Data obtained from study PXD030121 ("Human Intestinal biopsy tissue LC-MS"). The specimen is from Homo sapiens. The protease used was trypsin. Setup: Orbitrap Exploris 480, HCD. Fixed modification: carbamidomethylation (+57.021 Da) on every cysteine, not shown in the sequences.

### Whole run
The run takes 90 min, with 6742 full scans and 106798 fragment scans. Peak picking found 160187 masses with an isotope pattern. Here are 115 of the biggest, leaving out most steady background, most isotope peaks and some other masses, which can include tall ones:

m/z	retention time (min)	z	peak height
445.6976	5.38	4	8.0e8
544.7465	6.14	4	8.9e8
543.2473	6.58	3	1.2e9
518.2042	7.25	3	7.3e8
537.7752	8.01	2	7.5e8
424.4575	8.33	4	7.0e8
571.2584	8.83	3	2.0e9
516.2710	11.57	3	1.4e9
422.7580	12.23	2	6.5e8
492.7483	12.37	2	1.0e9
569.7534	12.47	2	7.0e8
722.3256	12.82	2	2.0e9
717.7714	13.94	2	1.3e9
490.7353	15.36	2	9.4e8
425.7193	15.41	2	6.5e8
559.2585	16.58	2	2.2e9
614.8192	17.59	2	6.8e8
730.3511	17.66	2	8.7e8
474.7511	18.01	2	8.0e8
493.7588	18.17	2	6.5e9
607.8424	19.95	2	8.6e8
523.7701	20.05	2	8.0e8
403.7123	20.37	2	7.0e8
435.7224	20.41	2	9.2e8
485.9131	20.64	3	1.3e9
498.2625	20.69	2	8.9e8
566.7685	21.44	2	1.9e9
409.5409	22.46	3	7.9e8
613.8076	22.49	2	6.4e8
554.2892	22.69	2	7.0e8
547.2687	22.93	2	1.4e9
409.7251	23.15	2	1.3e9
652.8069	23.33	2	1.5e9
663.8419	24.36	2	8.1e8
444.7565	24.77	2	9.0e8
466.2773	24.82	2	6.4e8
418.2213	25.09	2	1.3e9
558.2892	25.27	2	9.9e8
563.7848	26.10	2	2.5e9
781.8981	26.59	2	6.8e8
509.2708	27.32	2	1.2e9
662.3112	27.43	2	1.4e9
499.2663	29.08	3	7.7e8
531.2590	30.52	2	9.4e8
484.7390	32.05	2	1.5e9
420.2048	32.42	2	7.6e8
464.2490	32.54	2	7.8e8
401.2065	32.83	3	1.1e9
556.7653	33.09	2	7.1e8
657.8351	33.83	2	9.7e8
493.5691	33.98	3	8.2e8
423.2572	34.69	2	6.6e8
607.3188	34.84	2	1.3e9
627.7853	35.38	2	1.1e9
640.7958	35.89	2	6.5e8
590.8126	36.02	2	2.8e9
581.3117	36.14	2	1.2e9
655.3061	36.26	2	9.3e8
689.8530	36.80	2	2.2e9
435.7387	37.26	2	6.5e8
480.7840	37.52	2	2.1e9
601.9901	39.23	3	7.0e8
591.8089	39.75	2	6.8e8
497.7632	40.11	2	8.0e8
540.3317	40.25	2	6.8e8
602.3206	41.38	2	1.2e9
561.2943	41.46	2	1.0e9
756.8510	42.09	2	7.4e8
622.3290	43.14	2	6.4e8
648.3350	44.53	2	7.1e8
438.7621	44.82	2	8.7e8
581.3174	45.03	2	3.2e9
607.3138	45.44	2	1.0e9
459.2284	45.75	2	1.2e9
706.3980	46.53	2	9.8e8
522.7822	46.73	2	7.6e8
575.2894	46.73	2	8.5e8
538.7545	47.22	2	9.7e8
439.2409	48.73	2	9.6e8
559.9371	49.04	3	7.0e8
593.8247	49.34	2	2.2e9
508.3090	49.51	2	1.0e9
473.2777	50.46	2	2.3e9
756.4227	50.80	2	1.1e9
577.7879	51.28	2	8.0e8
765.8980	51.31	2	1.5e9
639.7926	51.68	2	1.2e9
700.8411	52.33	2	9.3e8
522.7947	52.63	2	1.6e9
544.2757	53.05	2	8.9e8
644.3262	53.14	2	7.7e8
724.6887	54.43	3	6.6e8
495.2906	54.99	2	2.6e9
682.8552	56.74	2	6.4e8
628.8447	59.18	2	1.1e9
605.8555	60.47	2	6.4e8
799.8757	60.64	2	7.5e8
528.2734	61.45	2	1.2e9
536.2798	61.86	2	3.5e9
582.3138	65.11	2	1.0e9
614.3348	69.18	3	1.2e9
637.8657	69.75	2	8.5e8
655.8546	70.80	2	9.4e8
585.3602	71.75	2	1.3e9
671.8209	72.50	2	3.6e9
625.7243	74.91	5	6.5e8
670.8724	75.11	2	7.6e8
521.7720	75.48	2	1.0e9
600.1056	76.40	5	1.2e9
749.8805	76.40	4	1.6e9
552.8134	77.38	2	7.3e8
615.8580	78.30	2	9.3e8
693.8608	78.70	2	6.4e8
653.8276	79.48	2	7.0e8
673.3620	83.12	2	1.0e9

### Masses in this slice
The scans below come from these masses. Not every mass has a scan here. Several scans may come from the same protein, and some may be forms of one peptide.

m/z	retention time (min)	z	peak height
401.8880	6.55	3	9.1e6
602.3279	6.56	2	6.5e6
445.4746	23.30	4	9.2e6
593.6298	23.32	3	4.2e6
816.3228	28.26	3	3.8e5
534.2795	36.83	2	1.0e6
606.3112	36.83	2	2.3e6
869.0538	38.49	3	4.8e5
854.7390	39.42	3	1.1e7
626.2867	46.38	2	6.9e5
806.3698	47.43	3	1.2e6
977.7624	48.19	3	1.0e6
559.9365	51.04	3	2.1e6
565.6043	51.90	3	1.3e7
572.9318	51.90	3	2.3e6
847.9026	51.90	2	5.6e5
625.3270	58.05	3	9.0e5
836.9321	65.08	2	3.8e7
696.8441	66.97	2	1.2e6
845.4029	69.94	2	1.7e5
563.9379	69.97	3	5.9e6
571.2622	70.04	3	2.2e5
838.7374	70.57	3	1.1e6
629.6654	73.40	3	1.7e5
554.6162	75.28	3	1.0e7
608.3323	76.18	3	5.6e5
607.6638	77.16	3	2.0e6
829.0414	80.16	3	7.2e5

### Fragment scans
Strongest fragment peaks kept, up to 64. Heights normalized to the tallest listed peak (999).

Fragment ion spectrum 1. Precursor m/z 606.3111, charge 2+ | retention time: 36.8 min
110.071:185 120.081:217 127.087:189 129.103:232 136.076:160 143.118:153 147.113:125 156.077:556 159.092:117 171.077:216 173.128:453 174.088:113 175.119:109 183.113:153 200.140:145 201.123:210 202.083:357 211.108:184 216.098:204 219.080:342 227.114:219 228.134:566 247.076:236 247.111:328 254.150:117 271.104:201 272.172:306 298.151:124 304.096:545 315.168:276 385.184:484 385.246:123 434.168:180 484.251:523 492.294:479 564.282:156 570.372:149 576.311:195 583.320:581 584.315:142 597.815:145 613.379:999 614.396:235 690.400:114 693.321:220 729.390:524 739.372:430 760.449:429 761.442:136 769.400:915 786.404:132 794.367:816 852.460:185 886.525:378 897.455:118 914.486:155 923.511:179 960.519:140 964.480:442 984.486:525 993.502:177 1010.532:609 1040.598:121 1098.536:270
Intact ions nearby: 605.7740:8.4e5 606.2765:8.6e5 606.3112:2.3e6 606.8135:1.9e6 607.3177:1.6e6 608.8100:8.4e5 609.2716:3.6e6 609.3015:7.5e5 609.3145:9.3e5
Fragment assignments: 175.119 y1 +R, 613.379 y5, 760.449 y6 +F, 923.511 y7 +Y, 202.083 b2 +NS, 271.104 b3-H2O, 434.168 b4-H2O, 174.088 a2, 120.081 immonium F, 136.076 immonium Y
Match: NSSYFPGK[Carbamyl]LR
Confidence in the match: fairly confident

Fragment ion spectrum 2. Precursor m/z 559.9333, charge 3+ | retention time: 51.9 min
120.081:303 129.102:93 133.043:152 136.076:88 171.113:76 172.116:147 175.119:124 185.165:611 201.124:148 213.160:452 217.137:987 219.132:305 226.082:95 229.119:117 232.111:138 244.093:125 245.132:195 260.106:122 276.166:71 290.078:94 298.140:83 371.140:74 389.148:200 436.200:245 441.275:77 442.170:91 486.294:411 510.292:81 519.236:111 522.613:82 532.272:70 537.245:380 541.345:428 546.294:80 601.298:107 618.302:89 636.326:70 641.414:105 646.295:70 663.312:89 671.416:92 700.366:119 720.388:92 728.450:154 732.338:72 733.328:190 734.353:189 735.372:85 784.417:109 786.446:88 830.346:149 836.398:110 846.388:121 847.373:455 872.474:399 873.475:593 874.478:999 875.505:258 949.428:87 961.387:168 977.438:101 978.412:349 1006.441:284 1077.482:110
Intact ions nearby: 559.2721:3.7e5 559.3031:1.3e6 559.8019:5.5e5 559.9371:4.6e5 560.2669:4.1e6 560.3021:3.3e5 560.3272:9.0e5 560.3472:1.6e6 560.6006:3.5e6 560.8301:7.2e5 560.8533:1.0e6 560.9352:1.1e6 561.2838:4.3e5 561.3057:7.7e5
Fragment assignments: 175.119 y1 +R, 276.166 y2 +T, 436.200 y3 +C, 537.245 y4 +T, 733.328 y6 +N[Ammonia-loss]V, 847.373 y7 +N, 978.412 y8 +M, 1077.482 y9 +V, 213.160 b2 +LV, 441.275 b4 +VE, 601.298 b5 +C, 700.366 b6 +V, 519.236 y4-H2O, 618.302 y5-H2O, 830.346 y7-NH3, 961.387 y8-NH3, 185.165 a2, 298.140 internal-N[Ammonia-loss]VT, 371.140 internal-VEC-H2O, 389.148 internal-VEC, 133.043 immonium C(cam)
Match: LVVECVMNN[Ammonia-loss]VTCTR
Confidence in the match: leaning

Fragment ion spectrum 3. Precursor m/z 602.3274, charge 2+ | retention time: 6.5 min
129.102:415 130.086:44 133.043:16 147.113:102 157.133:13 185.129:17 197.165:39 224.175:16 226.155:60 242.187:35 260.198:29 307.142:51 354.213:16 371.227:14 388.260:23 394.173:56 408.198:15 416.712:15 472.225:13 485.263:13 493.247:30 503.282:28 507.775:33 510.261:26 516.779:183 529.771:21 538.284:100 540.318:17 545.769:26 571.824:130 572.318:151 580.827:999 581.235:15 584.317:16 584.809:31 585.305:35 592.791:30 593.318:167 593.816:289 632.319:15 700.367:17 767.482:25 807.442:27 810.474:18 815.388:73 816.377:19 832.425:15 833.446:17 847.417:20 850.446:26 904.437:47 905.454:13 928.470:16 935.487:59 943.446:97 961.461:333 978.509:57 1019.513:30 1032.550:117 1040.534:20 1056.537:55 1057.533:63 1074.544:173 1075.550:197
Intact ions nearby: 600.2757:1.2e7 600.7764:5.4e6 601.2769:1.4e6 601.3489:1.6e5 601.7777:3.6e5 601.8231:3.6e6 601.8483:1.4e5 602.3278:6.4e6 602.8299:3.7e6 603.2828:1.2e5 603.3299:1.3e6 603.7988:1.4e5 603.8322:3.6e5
Fragment assignments: 147.113 y1 +K, 307.142 y2 +C, 394.173 y3 +S, 493.247 y4 +V, 850.446 y7 +SVK[Carbamyl], 978.509 y9 +GA, 1075.550 y10 +P, 538.284 y10²⁺, 226.155 b2 +KP, 354.213 b4 +GA, 540.318 b6 +SV, 810.474 b8 +K[Carbamyl]V, 1057.533 b10 +SC, 129.102 y1-H2O, 130.086 y1-NH3, 832.425 y7-H2O, 961.461 y9-NH3, 529.771 y10-NH3²⁺, 1040.534 b10-NH3, 593.318 precursor-H2O²⁺, 593.816 precursor-NH3²⁺, 133.043 immonium C(cam)
Match: KPGASVK[Carbamyl]VSCK
Confidence in the match: fairly confident
Another precursor seems to contribute: KLGGSQEDQIK, charge 2, m/z 601.82; its peaks: 242.187 b2, 260.198 y2, 503.282 y4, 700.367 b7, 815.388 b8, 847.417 y7, 904.437 y8, 943.446 b9, 1056.537 b10, 1074.544 y10

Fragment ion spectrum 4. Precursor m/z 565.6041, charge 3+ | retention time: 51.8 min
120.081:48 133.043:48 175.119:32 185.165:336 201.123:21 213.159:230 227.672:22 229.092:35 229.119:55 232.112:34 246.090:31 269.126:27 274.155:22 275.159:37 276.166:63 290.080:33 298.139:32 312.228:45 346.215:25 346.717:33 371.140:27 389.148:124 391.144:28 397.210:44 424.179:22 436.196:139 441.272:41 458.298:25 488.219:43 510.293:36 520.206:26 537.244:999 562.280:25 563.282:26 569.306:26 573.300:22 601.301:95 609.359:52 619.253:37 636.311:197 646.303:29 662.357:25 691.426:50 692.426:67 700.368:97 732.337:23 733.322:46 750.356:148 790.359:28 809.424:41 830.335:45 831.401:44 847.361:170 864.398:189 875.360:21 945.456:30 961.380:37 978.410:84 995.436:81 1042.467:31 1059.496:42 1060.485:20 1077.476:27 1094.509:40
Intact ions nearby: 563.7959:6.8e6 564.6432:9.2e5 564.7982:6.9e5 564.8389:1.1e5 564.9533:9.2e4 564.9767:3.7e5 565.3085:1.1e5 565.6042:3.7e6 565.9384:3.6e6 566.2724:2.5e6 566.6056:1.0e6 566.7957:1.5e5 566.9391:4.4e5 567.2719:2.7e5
Fragment assignments: 175.119 y1 +R, 276.166 y2 +T, 436.196 y3 +C, 537.244 y4 +T, 269.126 y4²⁺, 636.311 y5 +V, 750.356 y6 +N, 864.398 y7 +N, 995.436 y8 +M, 1094.509 y9 +V, 213.159 b2 +LV, 312.228 b3 +V, 441.272 b4 +E, 601.301 b5 +C, 700.368 b6 +V, 945.456 b8 +MN, 1059.496 b9 +N, 733.322 y6-NH3, 978.410 y8-NH3, 1077.476 y9-NH3, 619.253 y10-NH3²⁺, 1042.467 b9-NH3, 185.165 a2, 201.123 internal-VT, 229.092 internal-NN, 229.119 internal-VE, 246.090 internal-MN, 290.080 internal-EC, 371.140 internal-VEC-H2O, 389.148 internal-VEC, 391.144 internal-CVM, 488.219 internal-VVEC, 133.043 immonium C(cam)
Match: LVVECVMNNVTCTR
Confidence in the match: confident

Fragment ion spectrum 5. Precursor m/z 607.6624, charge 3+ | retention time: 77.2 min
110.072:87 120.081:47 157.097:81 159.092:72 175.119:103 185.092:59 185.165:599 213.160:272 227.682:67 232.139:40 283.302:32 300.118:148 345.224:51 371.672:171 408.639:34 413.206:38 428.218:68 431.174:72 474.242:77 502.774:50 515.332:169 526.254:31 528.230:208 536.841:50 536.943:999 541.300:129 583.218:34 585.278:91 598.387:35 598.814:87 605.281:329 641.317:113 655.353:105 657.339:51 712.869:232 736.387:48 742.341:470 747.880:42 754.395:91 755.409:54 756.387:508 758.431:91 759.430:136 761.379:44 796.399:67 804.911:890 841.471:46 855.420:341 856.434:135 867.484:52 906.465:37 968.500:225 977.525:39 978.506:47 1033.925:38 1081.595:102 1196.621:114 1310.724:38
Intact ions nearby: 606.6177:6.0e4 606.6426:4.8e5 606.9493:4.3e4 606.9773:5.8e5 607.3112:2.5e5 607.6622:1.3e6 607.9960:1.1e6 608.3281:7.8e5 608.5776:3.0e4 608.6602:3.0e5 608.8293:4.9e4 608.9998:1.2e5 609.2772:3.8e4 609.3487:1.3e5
Fragment assignments: 175.119 y1 +R, 474.242 y4 +NNA, 605.281 y5 +M, 742.341 y6 +H, 371.672 y6²⁺, 855.420 y7 +L, 428.218 y7²⁺, 968.500 y8 +L, 1081.595 y9 +L, 541.300 y9²⁺, 1196.621 y10 +D, 598.814 y10²⁺, 655.353 y11²⁺ +L, 712.869 y12²⁺ +D, 756.387 y13²⁺ +S, 804.911 y14²⁺ +P, 536.943 y14³⁺, 213.160 b2 +VL, 796.399 y14-NH3²⁺, 185.165 a2, 157.097 internal-PS-CO, 185.092 internal-PS, 300.118 internal-PSD, 413.206 internal-LPSD, 431.174 internal-SDLD, 528.230 internal-PSDLD, 641.317 internal-PSDLDL, 110.072 immonium H
Match: VLPSDLDLLLHMNNAR
Confidence in the match: confident

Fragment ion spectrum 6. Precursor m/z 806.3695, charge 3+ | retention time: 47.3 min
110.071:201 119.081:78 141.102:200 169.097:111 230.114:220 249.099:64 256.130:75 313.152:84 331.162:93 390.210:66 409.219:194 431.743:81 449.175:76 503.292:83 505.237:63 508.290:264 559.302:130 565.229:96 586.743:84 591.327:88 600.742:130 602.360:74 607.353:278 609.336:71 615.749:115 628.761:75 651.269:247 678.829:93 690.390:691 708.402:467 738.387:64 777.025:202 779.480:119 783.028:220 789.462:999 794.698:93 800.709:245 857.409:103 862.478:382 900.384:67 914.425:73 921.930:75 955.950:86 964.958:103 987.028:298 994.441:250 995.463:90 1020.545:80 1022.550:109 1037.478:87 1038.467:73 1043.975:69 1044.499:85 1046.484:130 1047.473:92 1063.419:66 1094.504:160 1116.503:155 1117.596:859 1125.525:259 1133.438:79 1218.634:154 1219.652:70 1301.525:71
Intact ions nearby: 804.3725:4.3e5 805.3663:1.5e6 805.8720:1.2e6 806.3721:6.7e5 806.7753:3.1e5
Fragment assignments: 505.237 y4, 857.409 y15²⁺, 914.425 y16²⁺ +N, 994.441 y17²⁺ +C, 1043.975 y18²⁺ +V, 1094.504 y19²⁺ +T, 230.114 b2 +TQ, 331.162 b3 +T, 313.152 b3-H2O, 800.709 precursor-NH3³⁺, 110.071 immonium H
Match: TQTVCNFTDGALVQ[Ammonia-loss]HQEWDGK
Confidence in the match: doubtful
Alternative assignments: TQTVCNFTDGALVQHQ[Ammonia-loss]EWDGK [doubtful]; TQTVCN[Ammonia-loss]FTDGALVQHQEWDGK [doubtful]
The site of the modification is ambiguous.

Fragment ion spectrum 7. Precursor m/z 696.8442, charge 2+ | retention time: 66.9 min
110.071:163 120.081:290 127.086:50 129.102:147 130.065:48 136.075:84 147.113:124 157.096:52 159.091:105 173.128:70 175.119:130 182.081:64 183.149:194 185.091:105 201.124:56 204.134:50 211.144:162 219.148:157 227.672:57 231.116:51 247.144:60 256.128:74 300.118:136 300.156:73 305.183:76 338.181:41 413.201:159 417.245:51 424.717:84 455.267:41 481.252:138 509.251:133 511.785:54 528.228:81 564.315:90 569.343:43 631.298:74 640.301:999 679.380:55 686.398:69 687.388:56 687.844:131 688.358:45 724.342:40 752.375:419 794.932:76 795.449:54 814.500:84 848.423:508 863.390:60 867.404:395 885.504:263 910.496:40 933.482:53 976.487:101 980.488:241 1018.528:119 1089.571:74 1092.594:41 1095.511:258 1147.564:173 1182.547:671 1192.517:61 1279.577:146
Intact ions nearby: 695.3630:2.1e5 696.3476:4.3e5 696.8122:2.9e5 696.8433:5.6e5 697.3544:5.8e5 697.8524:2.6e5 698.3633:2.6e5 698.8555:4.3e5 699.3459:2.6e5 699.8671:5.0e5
Fragment assignments: 175.119 y1 +R, 417.245 y3 +IE, 564.315 y4 +F, 752.375 y6 +GM, 867.404 y7 +D, 980.488 y8 +L, 1095.511 y9 +D, 1182.547 y10 +S, 640.301 y11²⁺ +P, 211.144 b2 +LP, 413.201 b4 +SD, 631.298 y11-H2O²⁺, 183.149 a2, 687.844 precursor-H2O²⁺, 157.096 internal-PS-CO, 185.091 internal-PS, 300.118 internal-PSD, 528.228 internal-PSDLD, 120.081 immonium F
Match: LPSDLDGMFIER
Confidence in the match: confident

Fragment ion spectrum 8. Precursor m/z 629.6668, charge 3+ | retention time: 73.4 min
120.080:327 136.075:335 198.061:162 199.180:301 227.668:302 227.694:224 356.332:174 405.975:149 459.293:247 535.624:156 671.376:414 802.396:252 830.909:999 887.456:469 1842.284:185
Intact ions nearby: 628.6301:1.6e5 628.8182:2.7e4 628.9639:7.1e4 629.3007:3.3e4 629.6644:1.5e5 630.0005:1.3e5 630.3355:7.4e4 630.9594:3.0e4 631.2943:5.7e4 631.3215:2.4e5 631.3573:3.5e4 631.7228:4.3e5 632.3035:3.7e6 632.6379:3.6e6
Fragment assignments: 459.293 y5, 671.376 y7 +PD, 802.396 y16²⁺, 830.909 y17²⁺ +G, 887.456 b9, 199.180 a2
Match: LLGPDAAINLTDPDGALAK + a sodium ion in place of a proton (+21.982 Da) (site open)
Confidence in the match: tentative

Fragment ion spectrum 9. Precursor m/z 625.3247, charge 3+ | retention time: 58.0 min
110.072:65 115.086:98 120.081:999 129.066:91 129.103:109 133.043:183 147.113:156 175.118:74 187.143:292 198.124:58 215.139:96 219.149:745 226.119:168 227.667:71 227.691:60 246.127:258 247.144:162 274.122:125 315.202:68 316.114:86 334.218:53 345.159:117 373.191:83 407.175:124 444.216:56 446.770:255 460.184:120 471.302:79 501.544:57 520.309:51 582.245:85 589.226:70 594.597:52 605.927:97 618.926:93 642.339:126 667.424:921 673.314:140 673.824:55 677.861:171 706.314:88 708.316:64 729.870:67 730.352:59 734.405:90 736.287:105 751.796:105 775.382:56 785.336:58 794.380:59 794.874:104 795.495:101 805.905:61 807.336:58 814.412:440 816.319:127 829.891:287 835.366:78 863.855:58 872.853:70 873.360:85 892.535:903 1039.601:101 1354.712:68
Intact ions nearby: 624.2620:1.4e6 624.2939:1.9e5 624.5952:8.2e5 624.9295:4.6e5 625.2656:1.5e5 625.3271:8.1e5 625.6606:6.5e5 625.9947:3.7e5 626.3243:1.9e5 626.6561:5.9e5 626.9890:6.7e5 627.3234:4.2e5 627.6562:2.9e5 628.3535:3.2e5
Fragment assignments: 147.113 y1 +K, 315.202 y3 +PA, 471.302 y4 +R, 667.424 y6 +PV, 334.218 y6²⁺, 795.495 y7 +Q, 892.535 y8 +P, 446.770 y8²⁺, 1039.601 y9 +F, 520.309 y9²⁺, 642.339 y11²⁺ +DE, 1354.712 y12 +A, 677.861 y12²⁺, 734.405 y13²⁺ +L, 814.412 y14²⁺ +C, 247.144 b2 +FV, 407.175 b3 +C, 706.314 b6 +LAD, 835.366 b7 +E, 129.103 y1-H2O, 805.905 y14-NH3²⁺, 219.149 a2, 198.124 internal-PQ-CO, 226.119 internal-PQ, 246.127 internal-CL-CO, 274.122 internal-CL, 316.114 internal-ADE, 345.159 internal-CLA, 373.191 internal-VCL, 460.184 internal-CLAD, 120.081 immonium F, 133.043 immonium C(cam)
Match: FVCLADEFPQPVRPAK
Confidence in the match: confident

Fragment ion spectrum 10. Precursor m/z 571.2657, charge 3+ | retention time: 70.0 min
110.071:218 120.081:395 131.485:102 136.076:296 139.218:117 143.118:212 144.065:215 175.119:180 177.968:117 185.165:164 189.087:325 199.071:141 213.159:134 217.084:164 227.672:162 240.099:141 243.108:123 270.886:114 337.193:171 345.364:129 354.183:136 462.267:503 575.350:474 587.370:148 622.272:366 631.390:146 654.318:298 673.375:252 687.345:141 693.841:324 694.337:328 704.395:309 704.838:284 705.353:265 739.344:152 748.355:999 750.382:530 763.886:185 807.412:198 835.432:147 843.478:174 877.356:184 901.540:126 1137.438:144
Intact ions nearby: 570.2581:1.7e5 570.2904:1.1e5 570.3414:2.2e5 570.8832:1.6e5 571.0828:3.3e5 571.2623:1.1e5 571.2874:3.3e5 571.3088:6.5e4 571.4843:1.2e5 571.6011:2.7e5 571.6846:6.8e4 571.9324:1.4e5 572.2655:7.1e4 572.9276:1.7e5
Fragment assignments: none
Match: not identified

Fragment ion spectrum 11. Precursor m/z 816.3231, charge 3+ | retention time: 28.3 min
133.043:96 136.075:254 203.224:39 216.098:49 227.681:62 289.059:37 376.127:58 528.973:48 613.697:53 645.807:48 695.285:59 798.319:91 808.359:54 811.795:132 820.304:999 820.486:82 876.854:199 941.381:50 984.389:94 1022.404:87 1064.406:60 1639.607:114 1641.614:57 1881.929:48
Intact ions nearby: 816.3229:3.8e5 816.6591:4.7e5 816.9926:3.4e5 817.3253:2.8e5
Fragment assignments: 798.319 y6, 1022.404 y8 +SH, 1639.607 y13, 820.304 y13²⁺, 876.854 y14²⁺ +I, 984.389 y16²⁺ +SQ, 1064.406 y17²⁺ +C, 695.285 b6, 808.359 b7 +I, 811.795 y13-NH3²⁺, 216.098 internal-SQ, 376.127 internal-CSQ, 133.043 immonium C(cam), 136.075 immonium Y
Match: VGYCSQIPNCDMSHGQDCYR
Confidence in the match: fairly confident

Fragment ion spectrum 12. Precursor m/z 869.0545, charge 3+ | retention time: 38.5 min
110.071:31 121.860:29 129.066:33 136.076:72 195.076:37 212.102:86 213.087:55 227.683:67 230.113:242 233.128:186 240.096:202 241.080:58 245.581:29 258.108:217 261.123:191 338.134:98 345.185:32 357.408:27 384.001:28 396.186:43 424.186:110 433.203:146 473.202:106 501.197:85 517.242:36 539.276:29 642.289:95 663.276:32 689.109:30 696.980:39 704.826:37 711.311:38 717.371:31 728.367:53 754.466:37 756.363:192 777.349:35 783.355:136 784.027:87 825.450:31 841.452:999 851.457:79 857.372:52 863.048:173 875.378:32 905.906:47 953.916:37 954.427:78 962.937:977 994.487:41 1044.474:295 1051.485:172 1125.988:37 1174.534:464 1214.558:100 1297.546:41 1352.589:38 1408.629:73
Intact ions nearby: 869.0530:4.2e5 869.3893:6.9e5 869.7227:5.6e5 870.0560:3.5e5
Fragment assignments: 433.203 y4, 717.371 y6 +QR, 994.487 y8 +YN, 1051.485 y9 +G, 1214.558 y10 +Y, 1408.629 y12 +GH, 704.826 y12²⁺, 962.937 y16²⁺, 1044.474 y17²⁺ +Y, 1125.988 y18²⁺ +Y, 1174.534 y19²⁺ +P, 783.355 y19³⁺, 258.108 b2 +QE, 905.906 y15-NH3²⁺, 954.427 y16-NH3²⁺, 240.096 b2-H2O, 241.080 b2-NH3, 338.134 b3-NH3, 501.197 b4-NH3, 663.276 b5-H2O, 230.113 a2, 863.048 precursor-H2O³⁺, 233.128 internal-PY-CO, 261.123 internal-PY, 424.186 internal-PYY, 517.242 internal-YPQQ, 110.071 immonium H, 136.076 immonium Y
Match: QEPYYPQQYGHYGYNQRPPYG
Confidence in the match: confident

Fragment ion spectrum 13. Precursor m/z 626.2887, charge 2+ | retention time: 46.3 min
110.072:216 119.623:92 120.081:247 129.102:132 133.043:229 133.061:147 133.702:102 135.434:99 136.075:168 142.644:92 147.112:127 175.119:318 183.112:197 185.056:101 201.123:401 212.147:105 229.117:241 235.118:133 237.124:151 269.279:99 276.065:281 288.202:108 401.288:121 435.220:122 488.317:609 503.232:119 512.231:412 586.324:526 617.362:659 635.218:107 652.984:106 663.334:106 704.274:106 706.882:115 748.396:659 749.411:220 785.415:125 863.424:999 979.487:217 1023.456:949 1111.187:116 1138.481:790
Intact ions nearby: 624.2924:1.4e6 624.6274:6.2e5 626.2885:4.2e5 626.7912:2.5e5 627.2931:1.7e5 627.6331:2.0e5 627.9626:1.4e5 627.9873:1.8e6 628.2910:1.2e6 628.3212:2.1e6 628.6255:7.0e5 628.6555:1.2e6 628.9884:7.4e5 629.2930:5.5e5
Fragment assignments: 175.119 y1 +R, 288.202 y2 +I, 401.288 y3 +I, 488.317 y4 +S, 617.362 y5 +E, 748.396 y6 +M, 863.424 y7 +D, 1023.456 y8 +C, 512.231 y8²⁺, 1138.481 y9 +D, 229.117 b2 +LD, 635.218 b5 +CDM, 503.232 y8-H2O²⁺, 201.123 a2, 276.065 internal-DC, 133.043 immonium C(cam)
Match: LDCDMESIIR
Confidence in the match: confident

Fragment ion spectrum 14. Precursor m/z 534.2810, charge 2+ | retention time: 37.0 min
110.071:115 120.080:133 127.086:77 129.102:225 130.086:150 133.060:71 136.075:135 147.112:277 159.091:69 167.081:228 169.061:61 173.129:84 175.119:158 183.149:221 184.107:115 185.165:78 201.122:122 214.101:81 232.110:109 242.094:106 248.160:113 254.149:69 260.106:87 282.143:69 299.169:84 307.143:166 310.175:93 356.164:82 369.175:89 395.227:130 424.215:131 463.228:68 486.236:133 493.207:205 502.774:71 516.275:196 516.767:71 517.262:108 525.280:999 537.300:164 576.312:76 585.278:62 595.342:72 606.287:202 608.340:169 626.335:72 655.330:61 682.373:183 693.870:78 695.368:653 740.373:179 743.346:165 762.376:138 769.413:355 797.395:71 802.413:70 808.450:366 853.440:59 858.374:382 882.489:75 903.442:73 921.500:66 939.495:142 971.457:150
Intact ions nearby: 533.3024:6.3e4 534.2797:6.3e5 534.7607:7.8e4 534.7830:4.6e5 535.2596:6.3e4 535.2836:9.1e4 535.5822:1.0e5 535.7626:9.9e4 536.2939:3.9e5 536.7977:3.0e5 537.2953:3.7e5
Fragment assignments: 147.112 y1 +K, 310.175 y2 +Y, 424.215 y3 +N, 537.300 y4 +L, 608.340 y5 +A, 695.368 y6 +S, 808.450 y7 +L, 939.495 y8 +M, 260.106 b2 +QM, 129.102 y1-H2O, 130.086 y1-NH3, 242.094 b2-H2O, 356.164 b3-NH3, 626.335 b6-H2O, 740.373 b7-H2O, 903.442 b8-H2O, 232.110 a2, 525.280 precursor-H2O²⁺, 173.129 internal-LS-CO, 201.122 internal-LS, 136.075 immonium Y
Match: QMLSALNYK
Confidence in the match: confident
Another precursor seems to contribute: QGLSSSIFTK, charge 2, m/z 534.29; its peaks: 248.160 y2, 299.169 b3, 395.227 y3, 595.342 y5, 682.373 y6, 882.489 y8

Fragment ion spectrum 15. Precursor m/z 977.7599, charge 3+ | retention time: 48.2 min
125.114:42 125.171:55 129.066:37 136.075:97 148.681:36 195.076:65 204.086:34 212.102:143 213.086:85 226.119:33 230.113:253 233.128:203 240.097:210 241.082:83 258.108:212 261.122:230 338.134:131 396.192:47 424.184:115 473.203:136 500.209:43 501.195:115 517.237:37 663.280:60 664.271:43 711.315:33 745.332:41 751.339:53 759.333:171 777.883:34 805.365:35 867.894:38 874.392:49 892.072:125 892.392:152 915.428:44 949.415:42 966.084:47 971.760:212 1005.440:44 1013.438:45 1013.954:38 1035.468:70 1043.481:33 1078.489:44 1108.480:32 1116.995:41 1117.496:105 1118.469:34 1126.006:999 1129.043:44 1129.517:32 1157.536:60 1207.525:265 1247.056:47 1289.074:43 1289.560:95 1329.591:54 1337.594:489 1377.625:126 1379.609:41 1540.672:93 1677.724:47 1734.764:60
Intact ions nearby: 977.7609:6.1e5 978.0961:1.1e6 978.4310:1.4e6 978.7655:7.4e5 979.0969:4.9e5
Relative to scan 12, the neutral mass is about 326.12 Da heavier. Recurring here: that scan's b2. Shifted by that mass: scan 12's y4 to 759.333 (y6 here), y6 to 1043.481 (y8 here), y9 to 1377.625 (y11 here), y10 to 1540.672 (y12 here), y12 to 1734.764 (y14 here).
Fragment assignments: 759.333 y6, 915.428 y7 +R, 1043.481 y8 +Q, 1157.536 y9 +N, 1377.625 y11 +GY, 1540.672 y12 +Y, 1677.724 y13 +H, 1734.764 y14 +G, 867.894 y14²⁺, 949.415 y15²⁺ +Y, 1013.438 y16²⁺ +Q, 1126.006 y18²⁺ +PQ, 1207.525 y19²⁺ +Y, 1289.074 y20²⁺ +Y, 1337.594 y21²⁺ +P, 258.108 b2 +QE, 1117.496 y18-NH3²⁺, 240.097 b2-H2O, 241.082 b2-NH3, 338.134 b3-NH3, 500.209 b4-H2O, 501.195 b4-NH3, 663.280 b5-H2O, 664.271 b5-NH3, 230.113 a2, 971.760 precursor-H2O³⁺, 226.119 internal-PQ, 233.128 internal-PY-CO, 261.122 internal-PY, 424.184 internal-PYY, 517.237 internal-YPQQ, 711.315 internal-PQQYGH, 136.075 immonium Y
Match: QEPYYPQQYGHYGYNQRPPYGYY
Confidence in the match: confident

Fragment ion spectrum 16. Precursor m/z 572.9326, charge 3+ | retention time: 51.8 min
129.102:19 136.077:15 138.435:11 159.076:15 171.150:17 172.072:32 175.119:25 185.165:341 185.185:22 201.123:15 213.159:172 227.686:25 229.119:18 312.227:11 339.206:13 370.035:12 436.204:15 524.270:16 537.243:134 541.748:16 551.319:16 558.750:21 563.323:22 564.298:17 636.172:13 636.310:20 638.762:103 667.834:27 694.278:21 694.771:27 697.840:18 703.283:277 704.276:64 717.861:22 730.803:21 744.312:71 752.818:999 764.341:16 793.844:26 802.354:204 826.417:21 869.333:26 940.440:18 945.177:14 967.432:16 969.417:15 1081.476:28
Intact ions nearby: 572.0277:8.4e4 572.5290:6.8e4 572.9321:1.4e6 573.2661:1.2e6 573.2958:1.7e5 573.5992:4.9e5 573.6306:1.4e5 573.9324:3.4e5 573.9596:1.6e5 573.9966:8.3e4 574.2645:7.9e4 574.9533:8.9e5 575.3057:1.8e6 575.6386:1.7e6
Fragment assignments: none
Match: no confident match

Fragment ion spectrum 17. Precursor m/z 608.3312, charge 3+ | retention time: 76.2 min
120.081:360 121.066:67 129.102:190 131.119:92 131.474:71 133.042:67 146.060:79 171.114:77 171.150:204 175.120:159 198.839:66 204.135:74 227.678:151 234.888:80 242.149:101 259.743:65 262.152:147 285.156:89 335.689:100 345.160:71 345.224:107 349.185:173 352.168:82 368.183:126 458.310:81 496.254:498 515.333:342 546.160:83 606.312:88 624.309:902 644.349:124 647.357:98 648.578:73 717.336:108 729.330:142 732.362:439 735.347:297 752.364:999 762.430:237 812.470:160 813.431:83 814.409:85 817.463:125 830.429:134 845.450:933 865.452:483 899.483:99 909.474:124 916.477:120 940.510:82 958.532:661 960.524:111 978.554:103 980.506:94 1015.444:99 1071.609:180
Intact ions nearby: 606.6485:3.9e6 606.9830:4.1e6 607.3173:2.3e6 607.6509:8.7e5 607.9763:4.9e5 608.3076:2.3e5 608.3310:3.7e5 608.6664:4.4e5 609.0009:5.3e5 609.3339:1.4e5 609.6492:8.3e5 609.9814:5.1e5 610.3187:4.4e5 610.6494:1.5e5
Fragment assignments: 175.120 y1 +R, 262.152 y2 +S, 349.185 y3 +S, 496.254 y4 +F, 624.309 y5 +Q, 752.364 y6 +Q, 865.452 y7 +L, 978.554 y8 +L, 732.362 b6, 845.450 b7 +L, 958.532 b8 +L, 1071.609 b9 +L, 735.347 y6-NH3, 960.524 y8-H2O, 940.510 b8-H2O, 242.149 internal-LQ, 120.081 immonium F
Match: KLEMTELLLQQFSSR
Confidence in the match: confident

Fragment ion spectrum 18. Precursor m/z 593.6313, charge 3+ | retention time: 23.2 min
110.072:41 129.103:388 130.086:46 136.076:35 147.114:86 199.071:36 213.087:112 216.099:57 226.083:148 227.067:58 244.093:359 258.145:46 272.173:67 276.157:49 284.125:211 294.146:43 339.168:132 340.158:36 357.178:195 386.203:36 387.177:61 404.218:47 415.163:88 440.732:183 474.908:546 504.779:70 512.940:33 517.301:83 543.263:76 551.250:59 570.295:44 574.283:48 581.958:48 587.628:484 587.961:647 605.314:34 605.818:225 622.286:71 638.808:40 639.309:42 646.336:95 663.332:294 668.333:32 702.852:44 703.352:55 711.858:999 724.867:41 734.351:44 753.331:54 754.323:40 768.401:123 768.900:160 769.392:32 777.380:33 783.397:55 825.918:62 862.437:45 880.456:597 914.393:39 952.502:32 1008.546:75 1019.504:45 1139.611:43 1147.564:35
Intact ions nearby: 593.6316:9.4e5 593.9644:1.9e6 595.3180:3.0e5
Fragment assignments: 147.114 y1 +K, 276.157 y2 +E, 404.218 y3 +Q, 517.301 y4 +I, 646.336 y5 +E, 783.397 y6 +H, 880.456 y7 +P, 440.732 y7²⁺, 1008.546 y8 +K, 504.779 y8²⁺, 570.295 y9²⁺ +M, 605.818 y10²⁺ +A, 663.332 y11²⁺ +D, 711.858 y12²⁺ +P, 474.908 y12³⁺, 768.401 y13²⁺ +L, 825.918 y14²⁺ +D, 244.093 b2 +QD, 357.178 b3 +L, 129.103 y1-H2O, 130.086 y1-NH3, 258.145 y2-H2O, 386.203 y3-H2O, 862.437 y7-H2O, 702.852 y12-H2O²⁺, 703.352 y12-NH3²⁺, 226.083 b2-H2O, 227.067 b2-NH3, 339.168 b3-H2O, 551.250 b5-H2O, 622.286 b6-H2O, 753.331 b7-H2O, 216.099 a2, 587.628 precursor-H2O³⁺, 587.961 precursor-NH3³⁺, 213.087 internal-PD, 284.125 internal-PDA, 415.163 internal-PDAM, 543.263 internal-PDAMK, 734.351 internal-PHEIQE, 110.072 immonium H, 768.900 y13²⁺ iso1
Match: QDLPDAMKPHEIQEK
Confidence in the match: confident

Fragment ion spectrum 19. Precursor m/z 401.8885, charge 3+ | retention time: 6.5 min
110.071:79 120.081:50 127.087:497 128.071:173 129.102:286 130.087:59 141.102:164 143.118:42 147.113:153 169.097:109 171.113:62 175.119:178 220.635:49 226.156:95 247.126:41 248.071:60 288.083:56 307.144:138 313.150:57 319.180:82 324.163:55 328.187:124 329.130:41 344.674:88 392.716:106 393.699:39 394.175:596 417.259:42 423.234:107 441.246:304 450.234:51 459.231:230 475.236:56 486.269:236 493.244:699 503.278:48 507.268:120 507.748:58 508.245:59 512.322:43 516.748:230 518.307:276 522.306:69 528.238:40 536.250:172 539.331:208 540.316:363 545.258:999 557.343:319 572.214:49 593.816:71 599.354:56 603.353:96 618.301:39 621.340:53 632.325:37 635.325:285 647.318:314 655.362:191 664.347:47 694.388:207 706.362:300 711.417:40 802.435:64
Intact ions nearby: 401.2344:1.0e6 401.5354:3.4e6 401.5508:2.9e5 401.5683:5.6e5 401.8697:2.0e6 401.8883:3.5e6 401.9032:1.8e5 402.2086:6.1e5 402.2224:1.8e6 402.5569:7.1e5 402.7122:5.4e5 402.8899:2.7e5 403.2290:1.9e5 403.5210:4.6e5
Same neutral mass as scan 3, at another charge and at about the same time. Shared peaks include scan 3's b2, b6, y1, y2, y3 and y4.
Fragment assignments: 147.113 y1 +K, 307.144 y2 +C, 394.175 y3 +S, 493.244 y4 +V, 247.126 y4²⁺, 664.347 y5 +K[Carbamyl], 226.156 b2 +KP, 441.246 b5 +GAS, 540.316 b6 +V, 711.417 b7 +K[Carbamyl], 129.102 y1-H2O, 130.087 y1-NH3, 475.236 y4-H2O, 647.318 y5-NH3, 324.163 y5-NH3²⁺, 169.097 b4-NH3²⁺, 423.234 b5-H2O, 522.306 b6-H2O, 694.388 b7-NH3, 512.322 a6, 313.150 internal-PGAS
Match: KPGASVK[Carbamyl]VSCK
Confidence in the match: fairly confident

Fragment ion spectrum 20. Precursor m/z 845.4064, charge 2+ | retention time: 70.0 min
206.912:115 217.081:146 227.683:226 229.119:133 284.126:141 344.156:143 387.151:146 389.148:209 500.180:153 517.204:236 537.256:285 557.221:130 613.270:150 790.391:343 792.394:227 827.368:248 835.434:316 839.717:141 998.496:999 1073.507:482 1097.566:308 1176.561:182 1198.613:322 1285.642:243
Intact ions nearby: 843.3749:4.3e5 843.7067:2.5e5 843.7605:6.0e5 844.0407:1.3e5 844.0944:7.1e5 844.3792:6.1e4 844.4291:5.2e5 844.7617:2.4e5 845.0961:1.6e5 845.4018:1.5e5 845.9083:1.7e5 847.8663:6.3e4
Fragment assignments: 835.434 y7, 998.496 y8 +Y, 1097.566 y9 +V, 1198.613 y10 +T, 1285.642 y11 +S, 217.081 b2 +DT, 387.151 b4-H2O
Match: DTSTSTVYMELSSLR
Confidence in the match: fairly confident

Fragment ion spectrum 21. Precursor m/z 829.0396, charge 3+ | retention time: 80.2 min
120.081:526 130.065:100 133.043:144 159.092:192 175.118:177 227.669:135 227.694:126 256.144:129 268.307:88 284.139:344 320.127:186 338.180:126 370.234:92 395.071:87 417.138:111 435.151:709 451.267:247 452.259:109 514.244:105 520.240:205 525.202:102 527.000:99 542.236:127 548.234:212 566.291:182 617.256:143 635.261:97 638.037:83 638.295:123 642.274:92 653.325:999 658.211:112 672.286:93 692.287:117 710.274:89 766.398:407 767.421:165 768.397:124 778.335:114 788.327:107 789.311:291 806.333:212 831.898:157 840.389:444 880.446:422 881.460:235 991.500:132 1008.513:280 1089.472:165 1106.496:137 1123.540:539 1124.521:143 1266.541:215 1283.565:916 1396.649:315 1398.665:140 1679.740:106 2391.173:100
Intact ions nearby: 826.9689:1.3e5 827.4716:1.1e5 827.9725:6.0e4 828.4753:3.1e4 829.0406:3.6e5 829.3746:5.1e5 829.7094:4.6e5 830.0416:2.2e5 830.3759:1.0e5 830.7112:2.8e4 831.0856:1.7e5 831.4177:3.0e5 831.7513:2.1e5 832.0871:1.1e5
Fragment assignments: 175.118 y1 +R, 338.180 y2 +Y, 451.267 y3 +L, 566.291 y4 +D, 653.325 y5 +S, 766.398 y6 +L, 880.446 y7 +N, 1008.513 y8 +Q, 1123.540 y9 +D, 1283.565 y10 +C, 1396.649 y11 +I, 840.389 y13²⁺ +PW, 320.127 b3 +DGF, 435.151 b4 +D, 548.234 b5 +I, 635.261 b6 +S, 692.287 b7 +G, 806.333 b8 +N, 1089.472 b10 +PW, 991.500 y8-NH3, 1106.496 y9-NH3, 1266.541 y10-NH3, 831.898 y13-NH3²⁺, 417.138 b4-H2O, 617.256 b6-H2O, 788.327 b8-H2O, 789.311 b8-NH3, 520.240 a5, 778.335 a8, 256.144 internal-PW-CO, 284.139 internal-PW, 120.081 immonium F, 133.043 immonium C(cam), 159.092 immonium W
Match: DGFDISGNPWICDQNLSDLYR
Confidence in the match: confident

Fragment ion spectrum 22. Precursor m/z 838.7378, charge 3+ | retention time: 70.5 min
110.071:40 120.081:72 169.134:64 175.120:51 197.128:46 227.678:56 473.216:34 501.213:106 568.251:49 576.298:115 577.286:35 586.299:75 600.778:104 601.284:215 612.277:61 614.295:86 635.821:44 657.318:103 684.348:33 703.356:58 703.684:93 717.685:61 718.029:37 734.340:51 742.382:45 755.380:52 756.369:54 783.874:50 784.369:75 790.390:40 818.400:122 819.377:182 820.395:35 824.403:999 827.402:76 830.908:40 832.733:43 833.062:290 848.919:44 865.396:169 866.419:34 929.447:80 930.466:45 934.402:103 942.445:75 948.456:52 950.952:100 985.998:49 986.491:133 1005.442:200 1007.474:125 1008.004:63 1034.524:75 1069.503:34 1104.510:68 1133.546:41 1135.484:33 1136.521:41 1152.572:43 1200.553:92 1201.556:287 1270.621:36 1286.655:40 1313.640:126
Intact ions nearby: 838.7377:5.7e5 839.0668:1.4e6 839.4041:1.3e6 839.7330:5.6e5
Fragment assignments: 175.120 y1 +R, 1007.474 y7, 1201.556 y9 +GH, 601.284 y9²⁺, 929.447 y15²⁺, 1200.553 b10, 600.778 b10²⁺, 1313.640 b11 +L, 657.318 b11²⁺, 832.733 precursor-H2O³⁺, 833.062 precursor-NH3³⁺, 110.071 immonium H, 120.081 immonium F
Match: EQSRRDDLEALGHMFMYFLR
Confidence in the match: fairly confident

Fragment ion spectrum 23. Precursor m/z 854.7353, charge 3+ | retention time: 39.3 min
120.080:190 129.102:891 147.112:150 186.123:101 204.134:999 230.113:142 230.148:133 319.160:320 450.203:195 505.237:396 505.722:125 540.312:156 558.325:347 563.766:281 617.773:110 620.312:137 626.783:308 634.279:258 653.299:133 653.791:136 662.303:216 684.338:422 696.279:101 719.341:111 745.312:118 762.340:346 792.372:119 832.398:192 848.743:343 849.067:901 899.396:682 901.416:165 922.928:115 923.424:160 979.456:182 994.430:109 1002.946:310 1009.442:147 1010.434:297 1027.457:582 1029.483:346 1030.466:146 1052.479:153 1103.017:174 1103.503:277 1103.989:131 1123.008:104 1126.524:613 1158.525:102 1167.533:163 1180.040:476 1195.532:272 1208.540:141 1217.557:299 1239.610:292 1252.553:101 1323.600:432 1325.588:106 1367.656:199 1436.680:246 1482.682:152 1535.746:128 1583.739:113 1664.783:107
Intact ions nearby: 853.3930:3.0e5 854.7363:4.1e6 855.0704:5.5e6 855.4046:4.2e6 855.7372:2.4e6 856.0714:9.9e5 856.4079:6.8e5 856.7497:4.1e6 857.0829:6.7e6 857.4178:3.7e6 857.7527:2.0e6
Fragment assignments: 147.112 y1 +K, 204.134 y2 +G, 319.160 y3 +D, 505.237 y4 +W, 634.279 y5 +E, 762.340 y6 +Q, 899.396 y7 +H, 450.203 y7²⁺, 1027.457 y8 +Q, 1126.524 y9 +V, 563.766 y9²⁺, 1239.610 y10 +L, 620.312 y10²⁺, 1367.656 y12 +GA, 684.338 y12²⁺, 1482.682 y13 +D, 1583.739 y14 +T, 792.372 y14²⁺, 922.928 y16²⁺ +NF, 1002.946 y17²⁺ +C, 1052.479 y18²⁺ +V, 1217.557 y21²⁺ +TQT, 230.148 b2 +KT, 558.325 b5 +QTV, 832.398 b7 +CN, 979.456 b8 +F, 1195.532 b10 +TD, 1252.553 b11 +G, 626.783 b11²⁺, 1323.600 b12 +A, 662.303 b12²⁺, 1436.680 b13 +L, 1535.746 b14 +V, 1029.483 b18²⁺, 1180.040 b20²⁺ +WD, 1208.540 b21²⁺ +G, 129.102 y1-H2O, 186.123 y2-H2O, 745.312 y6-NH3, 1009.442 y8-H2O, 1010.434 y8-NH3, 505.722 y8-NH3²⁺, 994.430 y17-NH3²⁺, 1158.525 y20-NH3²⁺, 540.312 b5-H2O, 617.773 b11-H2O²⁺, 653.299 b12-H2O²⁺, 653.791 b12-NH3²⁺, 848.743 precursor-H2O³⁺, 849.067 precursor-NH3³⁺, 230.113 internal-TQ, 120.080 immonium F, 923.424 y16²⁺ iso1
Match: KTQTVCNFTDGALVQHQEWDGK
Confidence in the match: confident

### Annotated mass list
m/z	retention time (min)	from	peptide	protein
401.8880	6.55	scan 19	KPGASVK[Carbamyl]VSCK	IGHV1-46 (or a close relative)
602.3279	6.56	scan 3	KPGASVK[Carbamyl]VSCK	IGHV1-46 (or a close relative)
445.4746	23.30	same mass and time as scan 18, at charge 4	QDLPDAMKPHEIQEK	ARF6
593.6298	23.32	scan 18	QDLPDAMKPHEIQEK	ARF6
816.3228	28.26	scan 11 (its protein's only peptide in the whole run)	VGYCSQIPNCDMSHGQDCYR	HGF (rests on one peptide)
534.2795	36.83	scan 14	QMLSALNYK	PARP14
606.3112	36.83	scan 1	NSSYFPGK[Carbamyl]LR	SLC4A1
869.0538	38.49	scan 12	QEPYYPQQYGHYGYNQRPPYG	RAMAC (or a close relative)
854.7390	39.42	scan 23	KTQTVCNFTDGALVQHQEWDGK	FABP5
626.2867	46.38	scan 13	LDCDMESIIR	FOXO1
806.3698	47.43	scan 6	TQTVCNFTDGALVQ[Ammonia-loss]HQEWDGK (only a guess)	FABP5 (or a close relative), if the peptide is right
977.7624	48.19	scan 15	QEPYYPQQYGHYGYNQRPPYGYY	RAMAC (or a close relative)
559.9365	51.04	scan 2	LVVECVMNN[Ammonia-loss]VTCTR (uncertain)	FABP5, if the peptide is right
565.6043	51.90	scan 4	LVVECVMNNVTCTR	FABP5
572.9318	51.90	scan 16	unlabelled	-
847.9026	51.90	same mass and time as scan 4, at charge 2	LVVECVMNNVTCTR	FABP5
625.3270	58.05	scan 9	FVCLADEFPQPVRPAK	C11orf96
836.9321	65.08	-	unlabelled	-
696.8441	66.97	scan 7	LPSDLDGMFIER	FOXO1
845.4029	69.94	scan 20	DTSTSTVYMELSSLR	IGHV1-46
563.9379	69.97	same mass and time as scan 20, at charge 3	DTSTSTVYMELSSLR	IGHV1-46
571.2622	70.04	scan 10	unlabelled	-
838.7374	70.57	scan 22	EQSRRDDLEALGHMFMYFLR	CSNK1G1 (or a close relative)
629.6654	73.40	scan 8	LLGPDAAINLTDPDGALAK plus a sodium ion in place of a proton (+21.982 Da), site not determined (only a guess)	DCTN2, if the peptide is right
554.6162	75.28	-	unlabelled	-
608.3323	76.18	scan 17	KLEMTELLLQQFSSR	GOLGA2
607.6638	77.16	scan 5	VLPSDLDLLLHMNNAR	THEM6
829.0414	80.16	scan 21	DGFDISGNPWICDQNLSDLYR	LRG1

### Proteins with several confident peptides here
- Scans 3, 19 and 20: 2 peptides of Immunoglobulin heavy variable 1-46 (IGHV1-46, P01743). These scans cover residues 32-42 and 92-106 of its 117 residues. 1 of the peptides could also come from a close relative.
- Scans 4 and 23: 2 peptides of Fatty acid-binding protein 5 (FABP5, Q01469). These scans cover residues 82-103 and 116-129 of its 135 residues. Scans 2 and 6 may belong here too.
- Scans 7 and 13: 2 peptides of Forkhead box protein O1 (FOXO1, Q12778). These scans cover residues 598-619 of its 655 residues.
- Scans 12 and 15: 2 peptides of RNA guanine-N7 methyltransferase activating subunit (RAMAC, Q9BTL3). These scans cover residues 96-118 of its 118 residues. Each could also come from a close relative.